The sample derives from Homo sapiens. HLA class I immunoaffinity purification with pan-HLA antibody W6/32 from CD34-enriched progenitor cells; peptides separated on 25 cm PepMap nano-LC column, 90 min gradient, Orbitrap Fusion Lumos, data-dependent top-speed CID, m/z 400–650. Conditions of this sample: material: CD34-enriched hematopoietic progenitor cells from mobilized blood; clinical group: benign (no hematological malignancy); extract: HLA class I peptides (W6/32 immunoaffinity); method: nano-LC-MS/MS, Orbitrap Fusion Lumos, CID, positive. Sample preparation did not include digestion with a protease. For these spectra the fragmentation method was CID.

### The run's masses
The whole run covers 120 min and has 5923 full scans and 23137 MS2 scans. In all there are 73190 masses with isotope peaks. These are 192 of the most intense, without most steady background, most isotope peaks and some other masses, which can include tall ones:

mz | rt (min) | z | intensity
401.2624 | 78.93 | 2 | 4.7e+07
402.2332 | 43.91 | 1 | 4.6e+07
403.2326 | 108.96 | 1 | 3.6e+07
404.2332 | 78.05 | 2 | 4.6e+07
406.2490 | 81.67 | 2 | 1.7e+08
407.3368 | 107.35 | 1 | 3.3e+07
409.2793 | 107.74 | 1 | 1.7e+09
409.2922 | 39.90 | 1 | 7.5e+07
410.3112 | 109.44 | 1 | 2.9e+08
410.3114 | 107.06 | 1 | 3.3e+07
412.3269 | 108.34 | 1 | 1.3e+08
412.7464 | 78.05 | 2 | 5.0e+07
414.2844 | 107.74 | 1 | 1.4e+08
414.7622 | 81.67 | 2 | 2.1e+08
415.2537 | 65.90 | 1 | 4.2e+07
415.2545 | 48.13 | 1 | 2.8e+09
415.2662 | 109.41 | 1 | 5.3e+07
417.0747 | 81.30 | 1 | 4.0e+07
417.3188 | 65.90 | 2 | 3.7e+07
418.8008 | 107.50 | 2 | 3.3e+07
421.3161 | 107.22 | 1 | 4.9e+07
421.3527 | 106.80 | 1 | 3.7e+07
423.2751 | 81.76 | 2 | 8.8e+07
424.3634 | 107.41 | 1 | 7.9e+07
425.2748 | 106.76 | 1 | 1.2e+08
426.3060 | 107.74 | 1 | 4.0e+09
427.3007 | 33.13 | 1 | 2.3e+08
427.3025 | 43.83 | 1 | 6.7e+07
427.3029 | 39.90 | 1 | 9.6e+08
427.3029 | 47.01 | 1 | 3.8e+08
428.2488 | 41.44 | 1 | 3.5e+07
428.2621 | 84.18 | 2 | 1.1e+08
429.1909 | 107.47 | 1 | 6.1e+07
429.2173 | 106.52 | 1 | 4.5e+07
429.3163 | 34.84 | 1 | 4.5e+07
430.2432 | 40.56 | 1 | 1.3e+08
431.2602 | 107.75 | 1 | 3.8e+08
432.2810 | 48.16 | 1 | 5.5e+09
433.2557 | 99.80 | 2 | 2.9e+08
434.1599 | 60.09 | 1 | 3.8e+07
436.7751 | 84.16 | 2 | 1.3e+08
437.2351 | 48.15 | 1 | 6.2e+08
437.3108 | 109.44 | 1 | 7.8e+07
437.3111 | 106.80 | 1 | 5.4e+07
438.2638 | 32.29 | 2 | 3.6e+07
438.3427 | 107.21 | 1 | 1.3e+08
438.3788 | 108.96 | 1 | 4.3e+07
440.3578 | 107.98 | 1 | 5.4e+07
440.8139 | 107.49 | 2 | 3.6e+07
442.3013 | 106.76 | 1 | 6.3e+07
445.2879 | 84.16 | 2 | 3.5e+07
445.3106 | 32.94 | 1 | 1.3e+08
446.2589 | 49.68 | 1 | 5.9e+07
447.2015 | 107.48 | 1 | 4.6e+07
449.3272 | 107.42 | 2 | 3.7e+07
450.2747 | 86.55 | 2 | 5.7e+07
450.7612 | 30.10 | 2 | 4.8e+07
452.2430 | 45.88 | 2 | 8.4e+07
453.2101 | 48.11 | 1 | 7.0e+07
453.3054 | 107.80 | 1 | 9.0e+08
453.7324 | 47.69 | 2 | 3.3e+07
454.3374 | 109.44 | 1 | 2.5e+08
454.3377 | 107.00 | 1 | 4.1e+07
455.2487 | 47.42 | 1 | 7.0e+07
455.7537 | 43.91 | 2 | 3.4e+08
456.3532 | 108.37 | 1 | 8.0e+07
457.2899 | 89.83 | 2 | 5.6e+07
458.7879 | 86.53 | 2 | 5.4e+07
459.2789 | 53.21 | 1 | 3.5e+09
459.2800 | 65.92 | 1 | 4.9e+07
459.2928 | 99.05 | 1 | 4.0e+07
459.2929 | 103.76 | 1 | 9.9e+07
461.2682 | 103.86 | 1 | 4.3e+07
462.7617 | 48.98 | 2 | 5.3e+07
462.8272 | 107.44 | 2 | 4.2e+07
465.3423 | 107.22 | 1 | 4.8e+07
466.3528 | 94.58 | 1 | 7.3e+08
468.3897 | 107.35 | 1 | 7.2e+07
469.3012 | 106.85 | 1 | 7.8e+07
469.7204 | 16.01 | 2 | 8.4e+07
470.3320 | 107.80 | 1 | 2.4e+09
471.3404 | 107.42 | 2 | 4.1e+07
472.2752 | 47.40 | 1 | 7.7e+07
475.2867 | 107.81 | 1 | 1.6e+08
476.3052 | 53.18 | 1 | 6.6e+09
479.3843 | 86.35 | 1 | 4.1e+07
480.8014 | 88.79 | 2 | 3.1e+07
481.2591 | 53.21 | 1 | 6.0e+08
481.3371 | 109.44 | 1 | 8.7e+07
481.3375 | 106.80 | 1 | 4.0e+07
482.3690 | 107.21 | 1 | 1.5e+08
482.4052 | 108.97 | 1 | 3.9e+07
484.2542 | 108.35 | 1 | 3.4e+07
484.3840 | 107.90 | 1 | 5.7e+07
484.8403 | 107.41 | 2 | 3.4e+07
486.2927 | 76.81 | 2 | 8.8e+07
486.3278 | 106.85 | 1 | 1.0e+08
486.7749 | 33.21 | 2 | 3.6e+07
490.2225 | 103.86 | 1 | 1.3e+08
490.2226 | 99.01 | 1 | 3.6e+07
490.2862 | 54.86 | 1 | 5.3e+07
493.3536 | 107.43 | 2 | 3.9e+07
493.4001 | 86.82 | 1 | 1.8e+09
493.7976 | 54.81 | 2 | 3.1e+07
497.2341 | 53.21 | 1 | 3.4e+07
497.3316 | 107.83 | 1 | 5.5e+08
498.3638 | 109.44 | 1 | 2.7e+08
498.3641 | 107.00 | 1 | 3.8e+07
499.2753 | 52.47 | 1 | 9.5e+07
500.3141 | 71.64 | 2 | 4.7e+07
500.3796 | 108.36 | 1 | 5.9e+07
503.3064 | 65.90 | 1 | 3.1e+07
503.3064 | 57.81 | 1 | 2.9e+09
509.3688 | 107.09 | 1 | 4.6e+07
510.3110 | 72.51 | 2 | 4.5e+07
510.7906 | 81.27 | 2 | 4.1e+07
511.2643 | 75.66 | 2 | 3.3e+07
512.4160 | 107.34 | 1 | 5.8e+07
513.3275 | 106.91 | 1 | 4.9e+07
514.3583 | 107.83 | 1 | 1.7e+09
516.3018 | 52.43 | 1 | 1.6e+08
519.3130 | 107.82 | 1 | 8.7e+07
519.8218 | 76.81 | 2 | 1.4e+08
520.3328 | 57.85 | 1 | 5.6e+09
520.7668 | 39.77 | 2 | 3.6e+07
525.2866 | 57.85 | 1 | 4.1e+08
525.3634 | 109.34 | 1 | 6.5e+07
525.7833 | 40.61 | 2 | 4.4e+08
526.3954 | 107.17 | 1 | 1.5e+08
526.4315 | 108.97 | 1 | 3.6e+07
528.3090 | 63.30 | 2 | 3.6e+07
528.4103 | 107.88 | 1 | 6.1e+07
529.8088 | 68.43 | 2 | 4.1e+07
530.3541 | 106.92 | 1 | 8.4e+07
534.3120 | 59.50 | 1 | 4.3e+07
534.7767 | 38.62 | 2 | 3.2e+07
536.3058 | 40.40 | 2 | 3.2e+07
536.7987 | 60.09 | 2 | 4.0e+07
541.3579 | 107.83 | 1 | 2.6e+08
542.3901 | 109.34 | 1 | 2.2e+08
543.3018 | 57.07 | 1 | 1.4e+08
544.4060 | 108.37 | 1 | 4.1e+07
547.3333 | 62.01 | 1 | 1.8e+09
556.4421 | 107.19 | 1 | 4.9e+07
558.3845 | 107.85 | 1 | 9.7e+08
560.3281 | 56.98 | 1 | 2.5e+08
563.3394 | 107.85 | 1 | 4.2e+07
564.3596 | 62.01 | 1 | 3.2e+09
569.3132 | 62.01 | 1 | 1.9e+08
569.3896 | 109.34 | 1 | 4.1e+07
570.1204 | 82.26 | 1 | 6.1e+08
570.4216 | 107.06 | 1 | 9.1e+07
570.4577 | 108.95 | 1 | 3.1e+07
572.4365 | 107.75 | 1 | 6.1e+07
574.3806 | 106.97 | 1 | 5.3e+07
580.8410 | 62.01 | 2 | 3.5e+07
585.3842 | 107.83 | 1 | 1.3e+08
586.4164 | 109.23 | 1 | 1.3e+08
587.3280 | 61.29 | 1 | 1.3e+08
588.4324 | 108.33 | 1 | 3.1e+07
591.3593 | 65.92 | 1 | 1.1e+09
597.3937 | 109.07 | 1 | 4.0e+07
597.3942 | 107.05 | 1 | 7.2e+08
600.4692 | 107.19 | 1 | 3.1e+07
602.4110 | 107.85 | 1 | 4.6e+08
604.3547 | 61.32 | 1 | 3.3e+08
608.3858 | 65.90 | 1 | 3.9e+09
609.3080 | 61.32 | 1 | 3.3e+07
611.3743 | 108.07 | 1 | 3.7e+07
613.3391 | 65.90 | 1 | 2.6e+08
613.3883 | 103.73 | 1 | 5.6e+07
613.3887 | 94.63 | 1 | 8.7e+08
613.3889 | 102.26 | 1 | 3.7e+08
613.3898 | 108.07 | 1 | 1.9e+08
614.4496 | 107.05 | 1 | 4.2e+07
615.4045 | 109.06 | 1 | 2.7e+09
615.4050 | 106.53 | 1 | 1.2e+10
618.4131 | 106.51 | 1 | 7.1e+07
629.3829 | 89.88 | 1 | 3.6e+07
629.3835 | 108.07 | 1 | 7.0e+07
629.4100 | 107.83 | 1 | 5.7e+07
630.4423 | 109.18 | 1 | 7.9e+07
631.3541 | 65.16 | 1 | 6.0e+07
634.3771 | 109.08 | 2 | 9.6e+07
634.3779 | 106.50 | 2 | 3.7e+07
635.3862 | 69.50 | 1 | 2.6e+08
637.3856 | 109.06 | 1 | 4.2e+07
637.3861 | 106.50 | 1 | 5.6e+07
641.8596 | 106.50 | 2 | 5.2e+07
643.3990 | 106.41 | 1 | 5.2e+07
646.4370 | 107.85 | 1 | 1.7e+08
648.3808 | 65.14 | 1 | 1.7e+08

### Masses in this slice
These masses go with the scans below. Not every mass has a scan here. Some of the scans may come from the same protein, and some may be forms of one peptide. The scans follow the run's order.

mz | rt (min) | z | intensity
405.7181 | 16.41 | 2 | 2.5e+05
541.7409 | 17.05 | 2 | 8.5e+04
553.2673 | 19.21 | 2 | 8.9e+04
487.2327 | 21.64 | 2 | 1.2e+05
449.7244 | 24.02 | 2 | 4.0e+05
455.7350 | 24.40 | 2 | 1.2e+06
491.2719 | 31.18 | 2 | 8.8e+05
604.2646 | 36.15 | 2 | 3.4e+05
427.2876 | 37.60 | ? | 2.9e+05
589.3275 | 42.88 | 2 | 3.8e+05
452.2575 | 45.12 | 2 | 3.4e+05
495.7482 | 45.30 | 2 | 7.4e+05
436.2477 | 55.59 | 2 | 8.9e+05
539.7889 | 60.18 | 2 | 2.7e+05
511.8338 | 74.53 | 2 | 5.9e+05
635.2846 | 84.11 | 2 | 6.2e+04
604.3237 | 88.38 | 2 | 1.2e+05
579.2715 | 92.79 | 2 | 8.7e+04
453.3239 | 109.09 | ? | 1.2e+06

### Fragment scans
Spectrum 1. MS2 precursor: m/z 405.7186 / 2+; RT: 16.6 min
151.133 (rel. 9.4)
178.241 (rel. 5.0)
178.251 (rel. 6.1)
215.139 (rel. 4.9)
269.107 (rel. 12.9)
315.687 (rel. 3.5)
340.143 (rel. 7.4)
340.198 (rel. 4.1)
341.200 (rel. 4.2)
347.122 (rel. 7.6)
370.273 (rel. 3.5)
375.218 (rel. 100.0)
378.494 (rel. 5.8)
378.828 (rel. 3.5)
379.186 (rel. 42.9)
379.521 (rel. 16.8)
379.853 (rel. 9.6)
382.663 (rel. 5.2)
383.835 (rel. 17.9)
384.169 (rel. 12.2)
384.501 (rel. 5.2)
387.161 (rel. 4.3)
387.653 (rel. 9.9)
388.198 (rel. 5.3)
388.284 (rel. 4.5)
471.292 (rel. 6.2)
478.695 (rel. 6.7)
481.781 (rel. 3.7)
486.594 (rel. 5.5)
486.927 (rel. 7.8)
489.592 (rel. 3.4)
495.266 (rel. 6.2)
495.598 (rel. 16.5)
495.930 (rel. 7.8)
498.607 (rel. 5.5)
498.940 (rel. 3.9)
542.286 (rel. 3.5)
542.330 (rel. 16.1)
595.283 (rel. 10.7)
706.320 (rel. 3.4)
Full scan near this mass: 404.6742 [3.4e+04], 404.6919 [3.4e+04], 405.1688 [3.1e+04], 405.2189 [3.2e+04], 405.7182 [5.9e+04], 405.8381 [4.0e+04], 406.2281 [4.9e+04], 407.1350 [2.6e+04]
Leading candidate: MHAPGKGL
Assignment confidence: 90%
Also possible: n/a
Protein: Small ribosomal subunit protein uS15 (RPS13, P62277)
Matched peaks: b2 (269.11), b3 (340.14), y7^2 (340.20), y5 (471.29), y6 (542.33)

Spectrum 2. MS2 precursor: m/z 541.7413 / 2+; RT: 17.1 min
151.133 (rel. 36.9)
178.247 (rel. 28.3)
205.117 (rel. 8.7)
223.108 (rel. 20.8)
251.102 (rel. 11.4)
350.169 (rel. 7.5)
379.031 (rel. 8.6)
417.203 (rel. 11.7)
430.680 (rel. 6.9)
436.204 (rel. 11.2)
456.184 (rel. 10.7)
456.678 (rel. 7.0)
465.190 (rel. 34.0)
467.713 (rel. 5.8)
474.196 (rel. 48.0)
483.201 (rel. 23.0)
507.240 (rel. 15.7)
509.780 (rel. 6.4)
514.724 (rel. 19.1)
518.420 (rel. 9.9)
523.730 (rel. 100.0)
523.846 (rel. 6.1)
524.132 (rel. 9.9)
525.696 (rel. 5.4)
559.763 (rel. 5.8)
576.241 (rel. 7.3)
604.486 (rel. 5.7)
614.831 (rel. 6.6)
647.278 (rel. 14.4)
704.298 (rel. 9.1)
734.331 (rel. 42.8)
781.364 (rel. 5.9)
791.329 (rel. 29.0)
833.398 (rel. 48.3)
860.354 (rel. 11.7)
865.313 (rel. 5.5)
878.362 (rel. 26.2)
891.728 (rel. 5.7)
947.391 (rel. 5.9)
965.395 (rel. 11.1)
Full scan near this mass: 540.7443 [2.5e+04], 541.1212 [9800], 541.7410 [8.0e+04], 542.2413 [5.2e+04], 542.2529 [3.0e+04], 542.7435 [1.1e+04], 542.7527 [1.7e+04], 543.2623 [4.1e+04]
Leading candidate: SHYSTAGSSSV
Assignment confidence: 99%
Also possible: n/a
Protein: Exocyst complex component 4 (EXOC4, Q96A65)
Matched peaks: y2 (205.12), b9-H2O^2 (430.68), y5 (436.20), b10-H2O^2 (474.20), b10^2 (483.20), y6 (507.24), b5 (576.24), b6 (647.28), b7 (704.30), b8 (791.33), b9-H2O (860.35), b9 (878.36), b10-H2O (947.39), b10 (965.40)

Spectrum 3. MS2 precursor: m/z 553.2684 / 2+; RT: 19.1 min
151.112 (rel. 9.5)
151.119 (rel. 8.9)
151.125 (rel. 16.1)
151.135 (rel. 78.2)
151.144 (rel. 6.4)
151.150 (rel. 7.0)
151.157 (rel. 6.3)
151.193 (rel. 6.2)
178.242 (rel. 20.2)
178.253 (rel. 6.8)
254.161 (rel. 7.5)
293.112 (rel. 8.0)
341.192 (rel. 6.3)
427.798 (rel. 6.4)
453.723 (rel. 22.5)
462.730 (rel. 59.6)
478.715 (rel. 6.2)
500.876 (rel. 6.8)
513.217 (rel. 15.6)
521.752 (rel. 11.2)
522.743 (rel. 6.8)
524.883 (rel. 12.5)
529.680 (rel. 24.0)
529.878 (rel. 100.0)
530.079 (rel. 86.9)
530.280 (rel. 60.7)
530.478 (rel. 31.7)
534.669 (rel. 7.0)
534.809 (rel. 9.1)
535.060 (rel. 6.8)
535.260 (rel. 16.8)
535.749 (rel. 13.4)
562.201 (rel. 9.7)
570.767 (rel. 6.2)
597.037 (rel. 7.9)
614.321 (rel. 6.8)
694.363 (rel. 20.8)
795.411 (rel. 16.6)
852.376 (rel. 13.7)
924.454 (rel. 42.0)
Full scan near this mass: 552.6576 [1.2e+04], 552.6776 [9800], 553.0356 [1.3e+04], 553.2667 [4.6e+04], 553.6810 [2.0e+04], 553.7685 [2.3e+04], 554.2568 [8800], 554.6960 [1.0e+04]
Leading candidate: RPSPQQTEY
Assignment confidence: 99%
Also possible: n/a
Protein: tRNA (uracil-5-)-methyltransferase homolog A (TRMT2A, Q8IZ69)
Matched peaks: b2 (254.16), y2-H2O (293.11), b3 (341.19), b8-H2O^2 (453.72), b8^2 (462.73), b6 (694.36), b7 (795.41), y7 (852.38), b8 (924.45)

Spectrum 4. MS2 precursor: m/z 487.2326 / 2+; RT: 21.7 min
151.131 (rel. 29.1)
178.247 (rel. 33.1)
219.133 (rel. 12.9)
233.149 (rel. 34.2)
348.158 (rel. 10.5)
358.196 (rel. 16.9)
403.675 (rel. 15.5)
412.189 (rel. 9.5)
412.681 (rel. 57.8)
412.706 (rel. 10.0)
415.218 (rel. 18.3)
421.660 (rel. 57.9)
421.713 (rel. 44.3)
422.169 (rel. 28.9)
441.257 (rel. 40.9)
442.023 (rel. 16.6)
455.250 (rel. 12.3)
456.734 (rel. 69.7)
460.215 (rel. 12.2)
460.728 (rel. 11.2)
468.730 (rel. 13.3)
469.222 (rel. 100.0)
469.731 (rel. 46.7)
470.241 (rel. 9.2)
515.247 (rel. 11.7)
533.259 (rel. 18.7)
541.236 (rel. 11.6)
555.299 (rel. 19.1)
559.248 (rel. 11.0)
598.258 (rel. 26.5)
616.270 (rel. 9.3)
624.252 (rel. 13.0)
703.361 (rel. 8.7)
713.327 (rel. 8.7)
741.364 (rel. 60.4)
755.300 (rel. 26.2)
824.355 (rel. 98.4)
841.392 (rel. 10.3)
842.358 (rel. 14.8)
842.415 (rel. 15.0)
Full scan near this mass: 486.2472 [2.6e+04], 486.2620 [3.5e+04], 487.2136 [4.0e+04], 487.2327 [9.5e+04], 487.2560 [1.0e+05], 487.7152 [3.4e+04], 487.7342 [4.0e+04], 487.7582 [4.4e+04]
Leading candidate: EREGSGPEL
Assignment confidence: 98%
Also possible: n/a
Protein: Protrudin (ZFYVE27, Q5T4F4)
Matched peaks: b7-H2O^2 (348.16), y3 (358.20), b8-H2O^2 (412.68), y4 (415.22), b5-H2O (541.24), b5 (559.25), b6-H2O (598.26), b6 (616.27), b7 (713.33), b8-H2O (824.36), b8 (842.36)
Another precursor seems to contribute: NRAVNGETL [z=2] - y2 (233.15), b4 (441.26), y5 (533.26), b5 (555.30), y7 (703.36), b7 (741.36), b8 (842.42)

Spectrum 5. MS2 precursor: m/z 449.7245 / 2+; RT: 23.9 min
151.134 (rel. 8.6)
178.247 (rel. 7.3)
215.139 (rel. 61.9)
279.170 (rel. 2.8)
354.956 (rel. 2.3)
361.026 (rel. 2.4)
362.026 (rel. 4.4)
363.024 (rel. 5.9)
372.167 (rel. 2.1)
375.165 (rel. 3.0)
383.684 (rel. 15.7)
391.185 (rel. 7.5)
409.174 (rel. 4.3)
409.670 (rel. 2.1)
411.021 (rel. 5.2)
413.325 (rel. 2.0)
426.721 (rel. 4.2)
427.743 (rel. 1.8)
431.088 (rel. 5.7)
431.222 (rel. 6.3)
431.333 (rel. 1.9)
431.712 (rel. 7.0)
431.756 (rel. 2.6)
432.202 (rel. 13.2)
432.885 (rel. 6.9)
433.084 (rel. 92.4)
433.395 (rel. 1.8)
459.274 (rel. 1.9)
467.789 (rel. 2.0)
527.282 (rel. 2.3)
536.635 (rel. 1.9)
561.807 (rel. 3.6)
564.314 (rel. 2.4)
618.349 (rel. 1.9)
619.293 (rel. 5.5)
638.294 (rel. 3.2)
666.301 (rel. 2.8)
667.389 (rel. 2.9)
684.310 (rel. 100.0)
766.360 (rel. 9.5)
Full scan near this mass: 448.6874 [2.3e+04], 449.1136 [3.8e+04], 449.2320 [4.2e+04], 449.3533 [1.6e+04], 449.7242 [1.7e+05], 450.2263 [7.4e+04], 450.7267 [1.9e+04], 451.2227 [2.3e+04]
Leading candidate: AHYPSQPV
Assignment confidence: 90%
Also possible: n/a
Protein: Ataxin-2-like protein (ATXN2L, Q8WWM7)
Matched peaks: y2 (215.14), b3 (372.17), b7^2 (391.19), y5 (527.28), b6-H2O (666.30), b6 (684.31)

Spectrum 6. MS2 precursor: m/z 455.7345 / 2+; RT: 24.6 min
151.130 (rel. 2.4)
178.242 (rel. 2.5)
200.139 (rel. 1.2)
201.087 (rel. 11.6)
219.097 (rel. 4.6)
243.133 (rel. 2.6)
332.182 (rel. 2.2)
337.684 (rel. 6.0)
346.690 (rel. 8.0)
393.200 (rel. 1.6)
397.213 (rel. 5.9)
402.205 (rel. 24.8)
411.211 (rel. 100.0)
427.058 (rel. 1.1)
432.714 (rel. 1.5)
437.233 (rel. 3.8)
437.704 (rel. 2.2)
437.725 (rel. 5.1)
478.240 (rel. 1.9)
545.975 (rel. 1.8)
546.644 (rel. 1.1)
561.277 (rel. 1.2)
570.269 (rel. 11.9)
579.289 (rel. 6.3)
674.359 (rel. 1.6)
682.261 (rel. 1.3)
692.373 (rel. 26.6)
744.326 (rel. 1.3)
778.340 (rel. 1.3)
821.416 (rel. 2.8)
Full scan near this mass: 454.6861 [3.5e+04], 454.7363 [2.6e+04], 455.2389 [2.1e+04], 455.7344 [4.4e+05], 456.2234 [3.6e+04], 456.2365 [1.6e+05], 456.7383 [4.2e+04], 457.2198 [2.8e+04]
Leading candidate: THAPATLEA
Assignment confidence: 99%
Also possible: n/a
Protein: Activator of 90 kDa heat shock protein ATPase homolog 1 (AHSA1, O95433)
Matched peaks: y2-H2O (201.09), y2 (219.10), LE internal (243.13), y3 (332.18), b7-H2O^2 (337.68), b7^2 (346.69), b8-H2O^2 (402.21), b8^2 (411.21), b5 (478.24), b6-H2O (561.28), b6 (579.29), b7-H2O (674.36), b7 (692.37), b8 (821.42)

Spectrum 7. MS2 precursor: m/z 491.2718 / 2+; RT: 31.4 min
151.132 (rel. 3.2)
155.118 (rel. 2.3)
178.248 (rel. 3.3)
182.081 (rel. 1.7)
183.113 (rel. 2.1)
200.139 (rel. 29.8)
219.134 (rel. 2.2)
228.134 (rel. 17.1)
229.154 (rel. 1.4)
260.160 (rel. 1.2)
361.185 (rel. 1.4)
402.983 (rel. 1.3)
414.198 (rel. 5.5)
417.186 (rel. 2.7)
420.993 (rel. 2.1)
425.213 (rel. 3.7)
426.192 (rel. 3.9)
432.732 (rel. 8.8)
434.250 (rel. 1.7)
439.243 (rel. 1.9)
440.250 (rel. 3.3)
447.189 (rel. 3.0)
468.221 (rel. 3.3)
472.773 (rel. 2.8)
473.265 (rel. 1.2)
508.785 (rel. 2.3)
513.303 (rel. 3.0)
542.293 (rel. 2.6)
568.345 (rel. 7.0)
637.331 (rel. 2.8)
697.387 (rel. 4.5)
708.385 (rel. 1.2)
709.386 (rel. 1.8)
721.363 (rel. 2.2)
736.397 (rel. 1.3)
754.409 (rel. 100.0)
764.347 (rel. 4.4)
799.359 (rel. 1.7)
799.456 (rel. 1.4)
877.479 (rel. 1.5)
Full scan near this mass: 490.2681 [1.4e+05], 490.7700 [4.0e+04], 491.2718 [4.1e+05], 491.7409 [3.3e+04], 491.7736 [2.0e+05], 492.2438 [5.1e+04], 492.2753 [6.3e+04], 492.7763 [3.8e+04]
Leading candidate: NIGEKPPQV
Assignment confidence: 99%
Also possible: n/a
Protein: FERM domain-containing protein 4B (FRMD4B, Q9Y2L6)
Matched peaks: a2 (200.14), b2 (228.13), b4 (414.20), b8^2 (432.73), y8^2 (434.25), y4 (440.25), b5 (542.29), y5 (568.35), y6 (697.39), b7 (736.40), y7 (754.41)

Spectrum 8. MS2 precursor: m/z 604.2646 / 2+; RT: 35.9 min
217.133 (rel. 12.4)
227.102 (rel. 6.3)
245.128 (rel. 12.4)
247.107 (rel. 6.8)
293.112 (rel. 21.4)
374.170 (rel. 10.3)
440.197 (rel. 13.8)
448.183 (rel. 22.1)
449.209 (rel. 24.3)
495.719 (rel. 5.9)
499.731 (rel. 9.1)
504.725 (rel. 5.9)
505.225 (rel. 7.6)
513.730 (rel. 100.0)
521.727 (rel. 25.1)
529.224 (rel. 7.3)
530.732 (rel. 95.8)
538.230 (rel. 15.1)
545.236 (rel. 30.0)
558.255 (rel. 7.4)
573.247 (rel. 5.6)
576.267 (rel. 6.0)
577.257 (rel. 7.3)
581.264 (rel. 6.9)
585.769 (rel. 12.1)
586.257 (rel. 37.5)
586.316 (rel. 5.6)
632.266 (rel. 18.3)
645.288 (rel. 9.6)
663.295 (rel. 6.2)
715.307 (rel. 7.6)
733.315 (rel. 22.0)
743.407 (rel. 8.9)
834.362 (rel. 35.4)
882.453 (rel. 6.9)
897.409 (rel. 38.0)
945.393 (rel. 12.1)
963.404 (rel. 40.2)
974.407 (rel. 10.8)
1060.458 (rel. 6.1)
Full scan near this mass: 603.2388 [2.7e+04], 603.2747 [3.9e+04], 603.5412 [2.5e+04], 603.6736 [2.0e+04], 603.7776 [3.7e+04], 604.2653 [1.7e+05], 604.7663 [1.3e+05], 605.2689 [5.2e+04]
Leading candidate: FPETTSPHEY
Assignment confidence: 99%
Also possible: n/a
Protein: NBAS subunit of NRZ tethering complex (NBAS, A2RRP1)
Matched peaks: a2 (217.13), PE internal (227.10), b2 (245.13), y2-H2O (293.11), b3 (374.17), y3 (448.18), b8^2 (449.21), b9-H2O^2 (504.73), b9^2 (513.73), y9-H2O^2 (521.73), y9^2 (530.73), y4 (545.24), b5-H2O (558.26), b5 (576.27), y5 (632.27), b6-H2O (645.29), b6 (663.30), y6-H2O (715.31), y6 (733.32), y7 (834.36), b8 (897.41), y8-H2O (945.39), y8 (963.40), y9 (1060.46)

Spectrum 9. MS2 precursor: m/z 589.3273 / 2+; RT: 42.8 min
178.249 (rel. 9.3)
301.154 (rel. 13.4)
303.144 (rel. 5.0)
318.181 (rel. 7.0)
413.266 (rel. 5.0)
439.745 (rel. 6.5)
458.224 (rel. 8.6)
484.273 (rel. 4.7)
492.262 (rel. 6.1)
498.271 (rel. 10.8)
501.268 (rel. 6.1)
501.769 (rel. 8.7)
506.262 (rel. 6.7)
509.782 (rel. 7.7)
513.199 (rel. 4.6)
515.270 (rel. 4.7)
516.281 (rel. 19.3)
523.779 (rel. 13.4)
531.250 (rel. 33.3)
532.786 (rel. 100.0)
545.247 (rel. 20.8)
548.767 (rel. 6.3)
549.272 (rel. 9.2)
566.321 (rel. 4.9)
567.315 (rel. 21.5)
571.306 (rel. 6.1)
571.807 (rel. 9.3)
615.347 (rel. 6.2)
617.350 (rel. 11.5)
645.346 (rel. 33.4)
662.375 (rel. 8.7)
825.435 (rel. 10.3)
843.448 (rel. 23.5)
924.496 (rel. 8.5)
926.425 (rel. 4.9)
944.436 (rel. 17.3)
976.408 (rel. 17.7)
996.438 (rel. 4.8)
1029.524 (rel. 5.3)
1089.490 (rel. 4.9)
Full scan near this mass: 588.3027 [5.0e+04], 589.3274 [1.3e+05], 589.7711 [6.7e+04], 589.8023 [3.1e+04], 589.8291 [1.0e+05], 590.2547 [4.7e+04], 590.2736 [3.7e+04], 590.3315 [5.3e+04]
Leading candidate: YRRSVPTWL
Assignment confidence: 99%
Also possible: n/a
Protein: Small ribosomal subunit protein uS15 (RPS13, P62277)
Matched peaks: b2-NH3 (303.14), y2 (318.18), y4-H2O (498.27), b8-NH3^2 (515.27), y4 (516.28), b8^2 (523.78), y5 (615.35), b5-NH3 (645.35), b5 (662.38), b7-NH3 (843.45), b8-NH3 (1029.52)

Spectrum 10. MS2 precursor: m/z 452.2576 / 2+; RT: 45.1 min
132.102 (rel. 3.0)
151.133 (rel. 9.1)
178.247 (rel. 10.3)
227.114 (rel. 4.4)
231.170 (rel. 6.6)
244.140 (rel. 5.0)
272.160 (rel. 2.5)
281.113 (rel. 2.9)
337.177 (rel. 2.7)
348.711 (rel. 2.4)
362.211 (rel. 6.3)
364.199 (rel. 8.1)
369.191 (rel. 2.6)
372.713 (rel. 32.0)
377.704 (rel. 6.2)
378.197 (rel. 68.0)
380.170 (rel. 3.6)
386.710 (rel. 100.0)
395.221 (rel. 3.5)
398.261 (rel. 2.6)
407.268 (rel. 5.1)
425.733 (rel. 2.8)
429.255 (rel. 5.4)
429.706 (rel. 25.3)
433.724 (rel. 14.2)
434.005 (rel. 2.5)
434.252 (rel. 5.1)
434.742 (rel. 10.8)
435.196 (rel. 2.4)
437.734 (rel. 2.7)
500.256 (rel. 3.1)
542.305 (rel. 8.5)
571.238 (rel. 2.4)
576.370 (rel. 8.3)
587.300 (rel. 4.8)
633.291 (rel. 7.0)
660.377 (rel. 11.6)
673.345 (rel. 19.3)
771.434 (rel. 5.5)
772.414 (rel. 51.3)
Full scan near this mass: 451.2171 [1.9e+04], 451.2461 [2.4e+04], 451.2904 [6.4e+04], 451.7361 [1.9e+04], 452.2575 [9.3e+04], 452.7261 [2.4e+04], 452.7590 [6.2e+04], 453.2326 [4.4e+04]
Leading candidate: SRLGQMVL
Assignment confidence: 85%
Also possible: SRLANMVL (10%)
Protein: Perilipin-3 (PLIN3, O60664)
Matched peaks for the leading candidate: y1 (132.10), b2-NH3 (227.11), y2 (231.17), b2 (244.14), b6^2 (337.18), y3 (362.21), b7-H2O^2 (377.70), b7-NH3^2 (378.20), b7^2 (386.71), b5 (542.31), y6 (660.38), b6 (673.35), b7 (772.41)

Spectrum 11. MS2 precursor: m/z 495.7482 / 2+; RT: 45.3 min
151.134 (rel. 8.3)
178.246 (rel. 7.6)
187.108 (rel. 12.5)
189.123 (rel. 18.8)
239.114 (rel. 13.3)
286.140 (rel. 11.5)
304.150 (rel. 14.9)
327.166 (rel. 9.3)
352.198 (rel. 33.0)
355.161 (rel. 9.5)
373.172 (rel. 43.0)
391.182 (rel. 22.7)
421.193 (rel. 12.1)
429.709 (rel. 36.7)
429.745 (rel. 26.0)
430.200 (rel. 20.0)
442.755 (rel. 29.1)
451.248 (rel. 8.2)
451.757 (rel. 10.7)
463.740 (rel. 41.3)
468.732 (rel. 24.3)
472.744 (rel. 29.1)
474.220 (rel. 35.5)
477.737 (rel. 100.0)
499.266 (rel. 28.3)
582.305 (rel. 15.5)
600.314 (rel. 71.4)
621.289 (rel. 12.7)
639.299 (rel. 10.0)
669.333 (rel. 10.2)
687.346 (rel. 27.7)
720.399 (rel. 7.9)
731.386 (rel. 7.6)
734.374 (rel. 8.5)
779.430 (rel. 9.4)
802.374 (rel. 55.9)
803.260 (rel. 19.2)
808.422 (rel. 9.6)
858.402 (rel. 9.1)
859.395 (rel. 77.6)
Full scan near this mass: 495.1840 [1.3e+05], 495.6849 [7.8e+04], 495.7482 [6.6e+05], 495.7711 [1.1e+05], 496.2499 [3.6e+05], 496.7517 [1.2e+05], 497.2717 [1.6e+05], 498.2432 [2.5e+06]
Leading candidate: THIFTSDGL
Assignment confidence: 99%
Also possible: n/a
Protein: Calcium-transporting ATPase type 2C member 1 (ATP2C1, P98194)
Matched peaks: y2 (189.12), b2 (239.11), y3-H2O (286.14), y3 (304.15), b3 (352.20), y4-H2O (373.17), y4 (391.18), b8-H2O^2 (421.19), b8^2 (430.20), y5-H2O (474.22), b4 (499.27), b5-H2O (582.31), b5 (600.31), y6-H2O (621.29), y6 (639.30), b6-H2O (669.33), b6 (687.35), y7-H2O (734.37), b7 (802.37), b8 (859.40)

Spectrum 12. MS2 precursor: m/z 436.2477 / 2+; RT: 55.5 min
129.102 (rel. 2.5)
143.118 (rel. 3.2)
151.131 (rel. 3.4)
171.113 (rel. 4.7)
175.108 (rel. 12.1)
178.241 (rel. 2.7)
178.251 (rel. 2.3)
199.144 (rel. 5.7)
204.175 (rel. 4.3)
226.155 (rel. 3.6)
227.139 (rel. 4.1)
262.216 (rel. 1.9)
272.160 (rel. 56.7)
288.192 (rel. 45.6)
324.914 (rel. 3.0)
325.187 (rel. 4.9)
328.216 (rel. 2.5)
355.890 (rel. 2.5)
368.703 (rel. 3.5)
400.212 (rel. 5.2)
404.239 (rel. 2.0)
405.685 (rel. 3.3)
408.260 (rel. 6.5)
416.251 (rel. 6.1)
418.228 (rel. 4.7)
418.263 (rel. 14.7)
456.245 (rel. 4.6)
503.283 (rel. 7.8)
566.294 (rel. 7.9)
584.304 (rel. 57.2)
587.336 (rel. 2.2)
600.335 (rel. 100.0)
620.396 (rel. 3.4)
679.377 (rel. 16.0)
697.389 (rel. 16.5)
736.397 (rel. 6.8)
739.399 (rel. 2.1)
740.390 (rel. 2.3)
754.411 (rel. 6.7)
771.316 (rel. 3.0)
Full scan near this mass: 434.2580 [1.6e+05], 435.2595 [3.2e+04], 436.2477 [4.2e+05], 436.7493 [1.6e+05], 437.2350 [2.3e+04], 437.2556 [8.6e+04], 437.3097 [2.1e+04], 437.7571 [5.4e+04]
Leading candidate: GLTPSQIGV
Assignment confidence: 99%
Also possible: n/a
Protein: Small ribosomal subunit protein uS15 (RPS13, P62277)
Matched peaks: a2 (143.12), b2 (171.11), y2 (175.11), b3 (272.16), y3 (288.19), y4 (416.25), b5 (456.25), y5 (503.28), b6-H2O (566.29), b6 (584.30), y6 (600.34), b7-H2O (679.38), b7 (697.39), b8-H2O (736.40), b8 (754.41)

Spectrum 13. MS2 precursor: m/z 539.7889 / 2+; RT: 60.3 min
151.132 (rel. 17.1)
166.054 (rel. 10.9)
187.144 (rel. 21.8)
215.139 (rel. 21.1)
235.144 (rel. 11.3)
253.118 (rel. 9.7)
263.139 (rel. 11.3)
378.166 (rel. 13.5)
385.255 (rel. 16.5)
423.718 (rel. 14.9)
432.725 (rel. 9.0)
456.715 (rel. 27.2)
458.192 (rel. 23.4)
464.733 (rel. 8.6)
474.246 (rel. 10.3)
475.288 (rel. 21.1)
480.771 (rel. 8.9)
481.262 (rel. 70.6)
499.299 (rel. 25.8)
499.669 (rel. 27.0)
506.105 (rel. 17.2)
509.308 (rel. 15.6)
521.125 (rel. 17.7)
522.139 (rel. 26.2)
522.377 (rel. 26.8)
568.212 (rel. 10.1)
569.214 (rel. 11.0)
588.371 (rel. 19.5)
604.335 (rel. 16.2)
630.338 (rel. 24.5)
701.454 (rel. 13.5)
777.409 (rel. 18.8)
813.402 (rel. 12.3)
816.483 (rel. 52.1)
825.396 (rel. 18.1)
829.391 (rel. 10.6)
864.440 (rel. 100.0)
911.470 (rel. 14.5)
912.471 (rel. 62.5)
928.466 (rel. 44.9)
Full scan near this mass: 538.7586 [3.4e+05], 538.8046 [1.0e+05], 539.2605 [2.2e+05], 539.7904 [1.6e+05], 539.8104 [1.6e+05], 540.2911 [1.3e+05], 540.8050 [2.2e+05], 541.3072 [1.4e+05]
Leading candidate: TLSFMNPRL
Assignment confidence: 99%
Also possible: n/a
Protein: AP-3 complex subunit mu-2 (AP3M2, P53677)
Matched peaks: a2 (187.14), b2 (215.14), y3 (385.26), y7-H2O^2 (423.72), y7^2 (432.73), b8^2 (474.25), y4 (499.30), y5 (630.34), y6 (777.41), y7 (864.44)
Another precursor seems to contribute: VYDLLKTNL [z=2] - b2 (263.14), b3 (378.17), y4 (475.29), y5 (588.37), b5 (604.34), y6 (701.45), y7 (816.48)

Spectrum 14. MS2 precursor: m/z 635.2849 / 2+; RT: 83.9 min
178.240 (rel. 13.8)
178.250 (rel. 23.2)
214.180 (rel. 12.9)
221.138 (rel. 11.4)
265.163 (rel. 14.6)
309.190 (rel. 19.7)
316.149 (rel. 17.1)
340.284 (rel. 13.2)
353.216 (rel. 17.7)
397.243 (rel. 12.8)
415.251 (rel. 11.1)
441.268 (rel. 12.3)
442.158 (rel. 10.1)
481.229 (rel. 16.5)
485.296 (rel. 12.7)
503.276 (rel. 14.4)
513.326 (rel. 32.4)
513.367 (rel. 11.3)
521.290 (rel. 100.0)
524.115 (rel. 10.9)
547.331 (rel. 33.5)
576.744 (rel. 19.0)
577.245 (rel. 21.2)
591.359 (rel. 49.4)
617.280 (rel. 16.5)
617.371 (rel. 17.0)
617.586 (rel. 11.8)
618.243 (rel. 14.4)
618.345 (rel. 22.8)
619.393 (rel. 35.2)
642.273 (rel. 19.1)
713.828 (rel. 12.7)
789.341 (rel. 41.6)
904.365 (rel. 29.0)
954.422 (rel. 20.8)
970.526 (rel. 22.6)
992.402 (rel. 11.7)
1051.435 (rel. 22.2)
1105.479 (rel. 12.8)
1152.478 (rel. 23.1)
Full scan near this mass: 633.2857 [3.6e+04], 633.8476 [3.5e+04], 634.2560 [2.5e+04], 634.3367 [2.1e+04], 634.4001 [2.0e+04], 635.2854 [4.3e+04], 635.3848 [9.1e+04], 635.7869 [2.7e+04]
Leading candidate: SLDPNDFDFTV
Assignment confidence: 99%
Also possible: n/a
Protein: Methyl-CpG-binding protein 2 (MECP2, P51608)
Matched peaks: b3 (316.15), DPND internal (442.16), y4 (481.23), b6 (642.27), b7 (789.34), b8 (904.37), y8 (954.42), b9 (1051.44), b10 (1152.48)

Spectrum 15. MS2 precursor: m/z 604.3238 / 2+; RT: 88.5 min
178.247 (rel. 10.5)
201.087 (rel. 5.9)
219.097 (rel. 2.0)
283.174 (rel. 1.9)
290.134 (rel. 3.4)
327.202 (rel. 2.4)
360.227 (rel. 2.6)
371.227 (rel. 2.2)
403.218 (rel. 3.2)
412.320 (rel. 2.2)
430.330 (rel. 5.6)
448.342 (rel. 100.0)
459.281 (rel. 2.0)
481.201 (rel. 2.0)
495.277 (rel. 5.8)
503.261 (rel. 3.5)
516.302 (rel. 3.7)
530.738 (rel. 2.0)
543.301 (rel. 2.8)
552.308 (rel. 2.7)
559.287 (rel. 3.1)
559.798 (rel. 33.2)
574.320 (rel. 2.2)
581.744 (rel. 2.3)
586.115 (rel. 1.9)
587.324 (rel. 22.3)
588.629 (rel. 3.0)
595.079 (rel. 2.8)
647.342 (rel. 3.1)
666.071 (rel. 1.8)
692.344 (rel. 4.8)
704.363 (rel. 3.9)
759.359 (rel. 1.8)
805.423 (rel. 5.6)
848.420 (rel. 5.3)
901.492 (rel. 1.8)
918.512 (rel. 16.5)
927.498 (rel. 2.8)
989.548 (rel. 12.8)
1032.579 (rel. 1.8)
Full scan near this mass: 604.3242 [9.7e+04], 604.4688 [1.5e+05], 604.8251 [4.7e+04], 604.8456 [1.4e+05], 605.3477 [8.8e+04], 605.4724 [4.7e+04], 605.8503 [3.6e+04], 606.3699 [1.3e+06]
Leading candidate: FLVSNMLLAEA
Assignment confidence: 99%
Also possible: n/a
Protein: Phosphoinositide-3-kinase-interacting protein 1 (PIK3IP1, Q96FE7)
Matched peaks: y2-H2O (201.09), y2 (219.10), y3 (290.13), b3 (360.23), y4 (403.22), y5 (516.30), y6 (647.34), b6 (692.34), b7 (805.42), y8 (848.42), b8-NH3 (901.49), b8 (918.51), b9 (989.55)

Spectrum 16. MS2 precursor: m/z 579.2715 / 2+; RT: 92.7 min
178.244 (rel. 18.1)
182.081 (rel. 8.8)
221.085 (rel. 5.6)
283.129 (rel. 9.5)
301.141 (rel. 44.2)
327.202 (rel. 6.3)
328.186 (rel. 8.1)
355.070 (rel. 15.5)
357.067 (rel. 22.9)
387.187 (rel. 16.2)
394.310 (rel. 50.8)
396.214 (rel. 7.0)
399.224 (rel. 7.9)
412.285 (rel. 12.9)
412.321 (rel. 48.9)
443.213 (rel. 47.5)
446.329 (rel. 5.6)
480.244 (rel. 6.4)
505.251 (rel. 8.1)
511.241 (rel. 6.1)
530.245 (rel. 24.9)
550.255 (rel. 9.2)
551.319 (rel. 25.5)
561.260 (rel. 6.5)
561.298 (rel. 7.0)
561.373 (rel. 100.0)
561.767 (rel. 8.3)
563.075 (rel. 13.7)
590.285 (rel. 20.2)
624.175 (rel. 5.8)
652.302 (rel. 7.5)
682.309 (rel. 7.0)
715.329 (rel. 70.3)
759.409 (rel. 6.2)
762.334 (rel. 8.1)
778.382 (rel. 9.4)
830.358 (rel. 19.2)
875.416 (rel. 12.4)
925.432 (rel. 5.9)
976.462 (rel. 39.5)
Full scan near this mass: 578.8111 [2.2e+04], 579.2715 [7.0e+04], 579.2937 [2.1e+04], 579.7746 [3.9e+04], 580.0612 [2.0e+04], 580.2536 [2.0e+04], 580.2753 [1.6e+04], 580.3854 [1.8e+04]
Leading candidate: DVLDFGDLTY
Assignment confidence: 99%
Also possible: n/a
Protein: Centrosomal protein of 192 kDa (CEP192, Q8TEP8)
Matched peaks: y1 (182.08), y2 (283.13), b3 (328.19), GDLT internal (387.19), y3 (396.21), b4 (443.21), y4 (511.24), y5-H2O (550.26), b5 (590.29), y6 (715.33), b7 (762.33), y7 (830.36), b8 (875.42), y8-H2O (925.43), b9 (976.46)

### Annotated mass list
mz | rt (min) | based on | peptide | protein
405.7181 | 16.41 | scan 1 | MHAPGKGL | RPS13
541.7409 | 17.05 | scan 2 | SHYSTAGSSSV | EXOC4
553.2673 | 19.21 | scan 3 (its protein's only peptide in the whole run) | RPSPQQTEY | TRMT2A (rests on one peptide)
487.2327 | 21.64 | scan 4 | EREGSGPEL | ZFYVE27
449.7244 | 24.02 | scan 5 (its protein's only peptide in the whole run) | AHYPSQPV | ATXN2L (rests on one peptide)
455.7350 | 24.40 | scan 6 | THAPATLEA | AHSA1
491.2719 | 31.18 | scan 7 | NIGEKPPQV | FRMD4B
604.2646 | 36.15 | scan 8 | FPETTSPHEY | NBAS
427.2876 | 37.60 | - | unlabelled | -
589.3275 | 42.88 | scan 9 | YRRSVPTWL | RPS13
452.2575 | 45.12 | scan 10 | SRLGQMVL | PLIN3
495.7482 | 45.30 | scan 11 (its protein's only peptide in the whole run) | THIFTSDGL | ATP2C1 (rests on one peptide)
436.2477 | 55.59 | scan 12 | GLTPSQIGV | RPS13
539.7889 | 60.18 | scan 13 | TLSFMNPRL | AP3M2
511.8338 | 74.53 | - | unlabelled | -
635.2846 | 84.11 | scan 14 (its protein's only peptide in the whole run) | SLDPNDFDFTV | MECP2 (rests on one peptide)
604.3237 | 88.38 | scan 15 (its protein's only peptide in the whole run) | FLVSNMLLAEA | PIK3IP1 (rests on one peptide)
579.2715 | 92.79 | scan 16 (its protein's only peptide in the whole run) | DVLDFGDLTY | CEP192 (rests on one peptide)
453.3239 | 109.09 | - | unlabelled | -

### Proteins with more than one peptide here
- Scans 1, 9 and 12: 3 peptides of Small ribosomal subunit protein uS15 (RPS13, P62277). These scans cover residues 4-11, 18-26 and 44-52 of its 151 residues.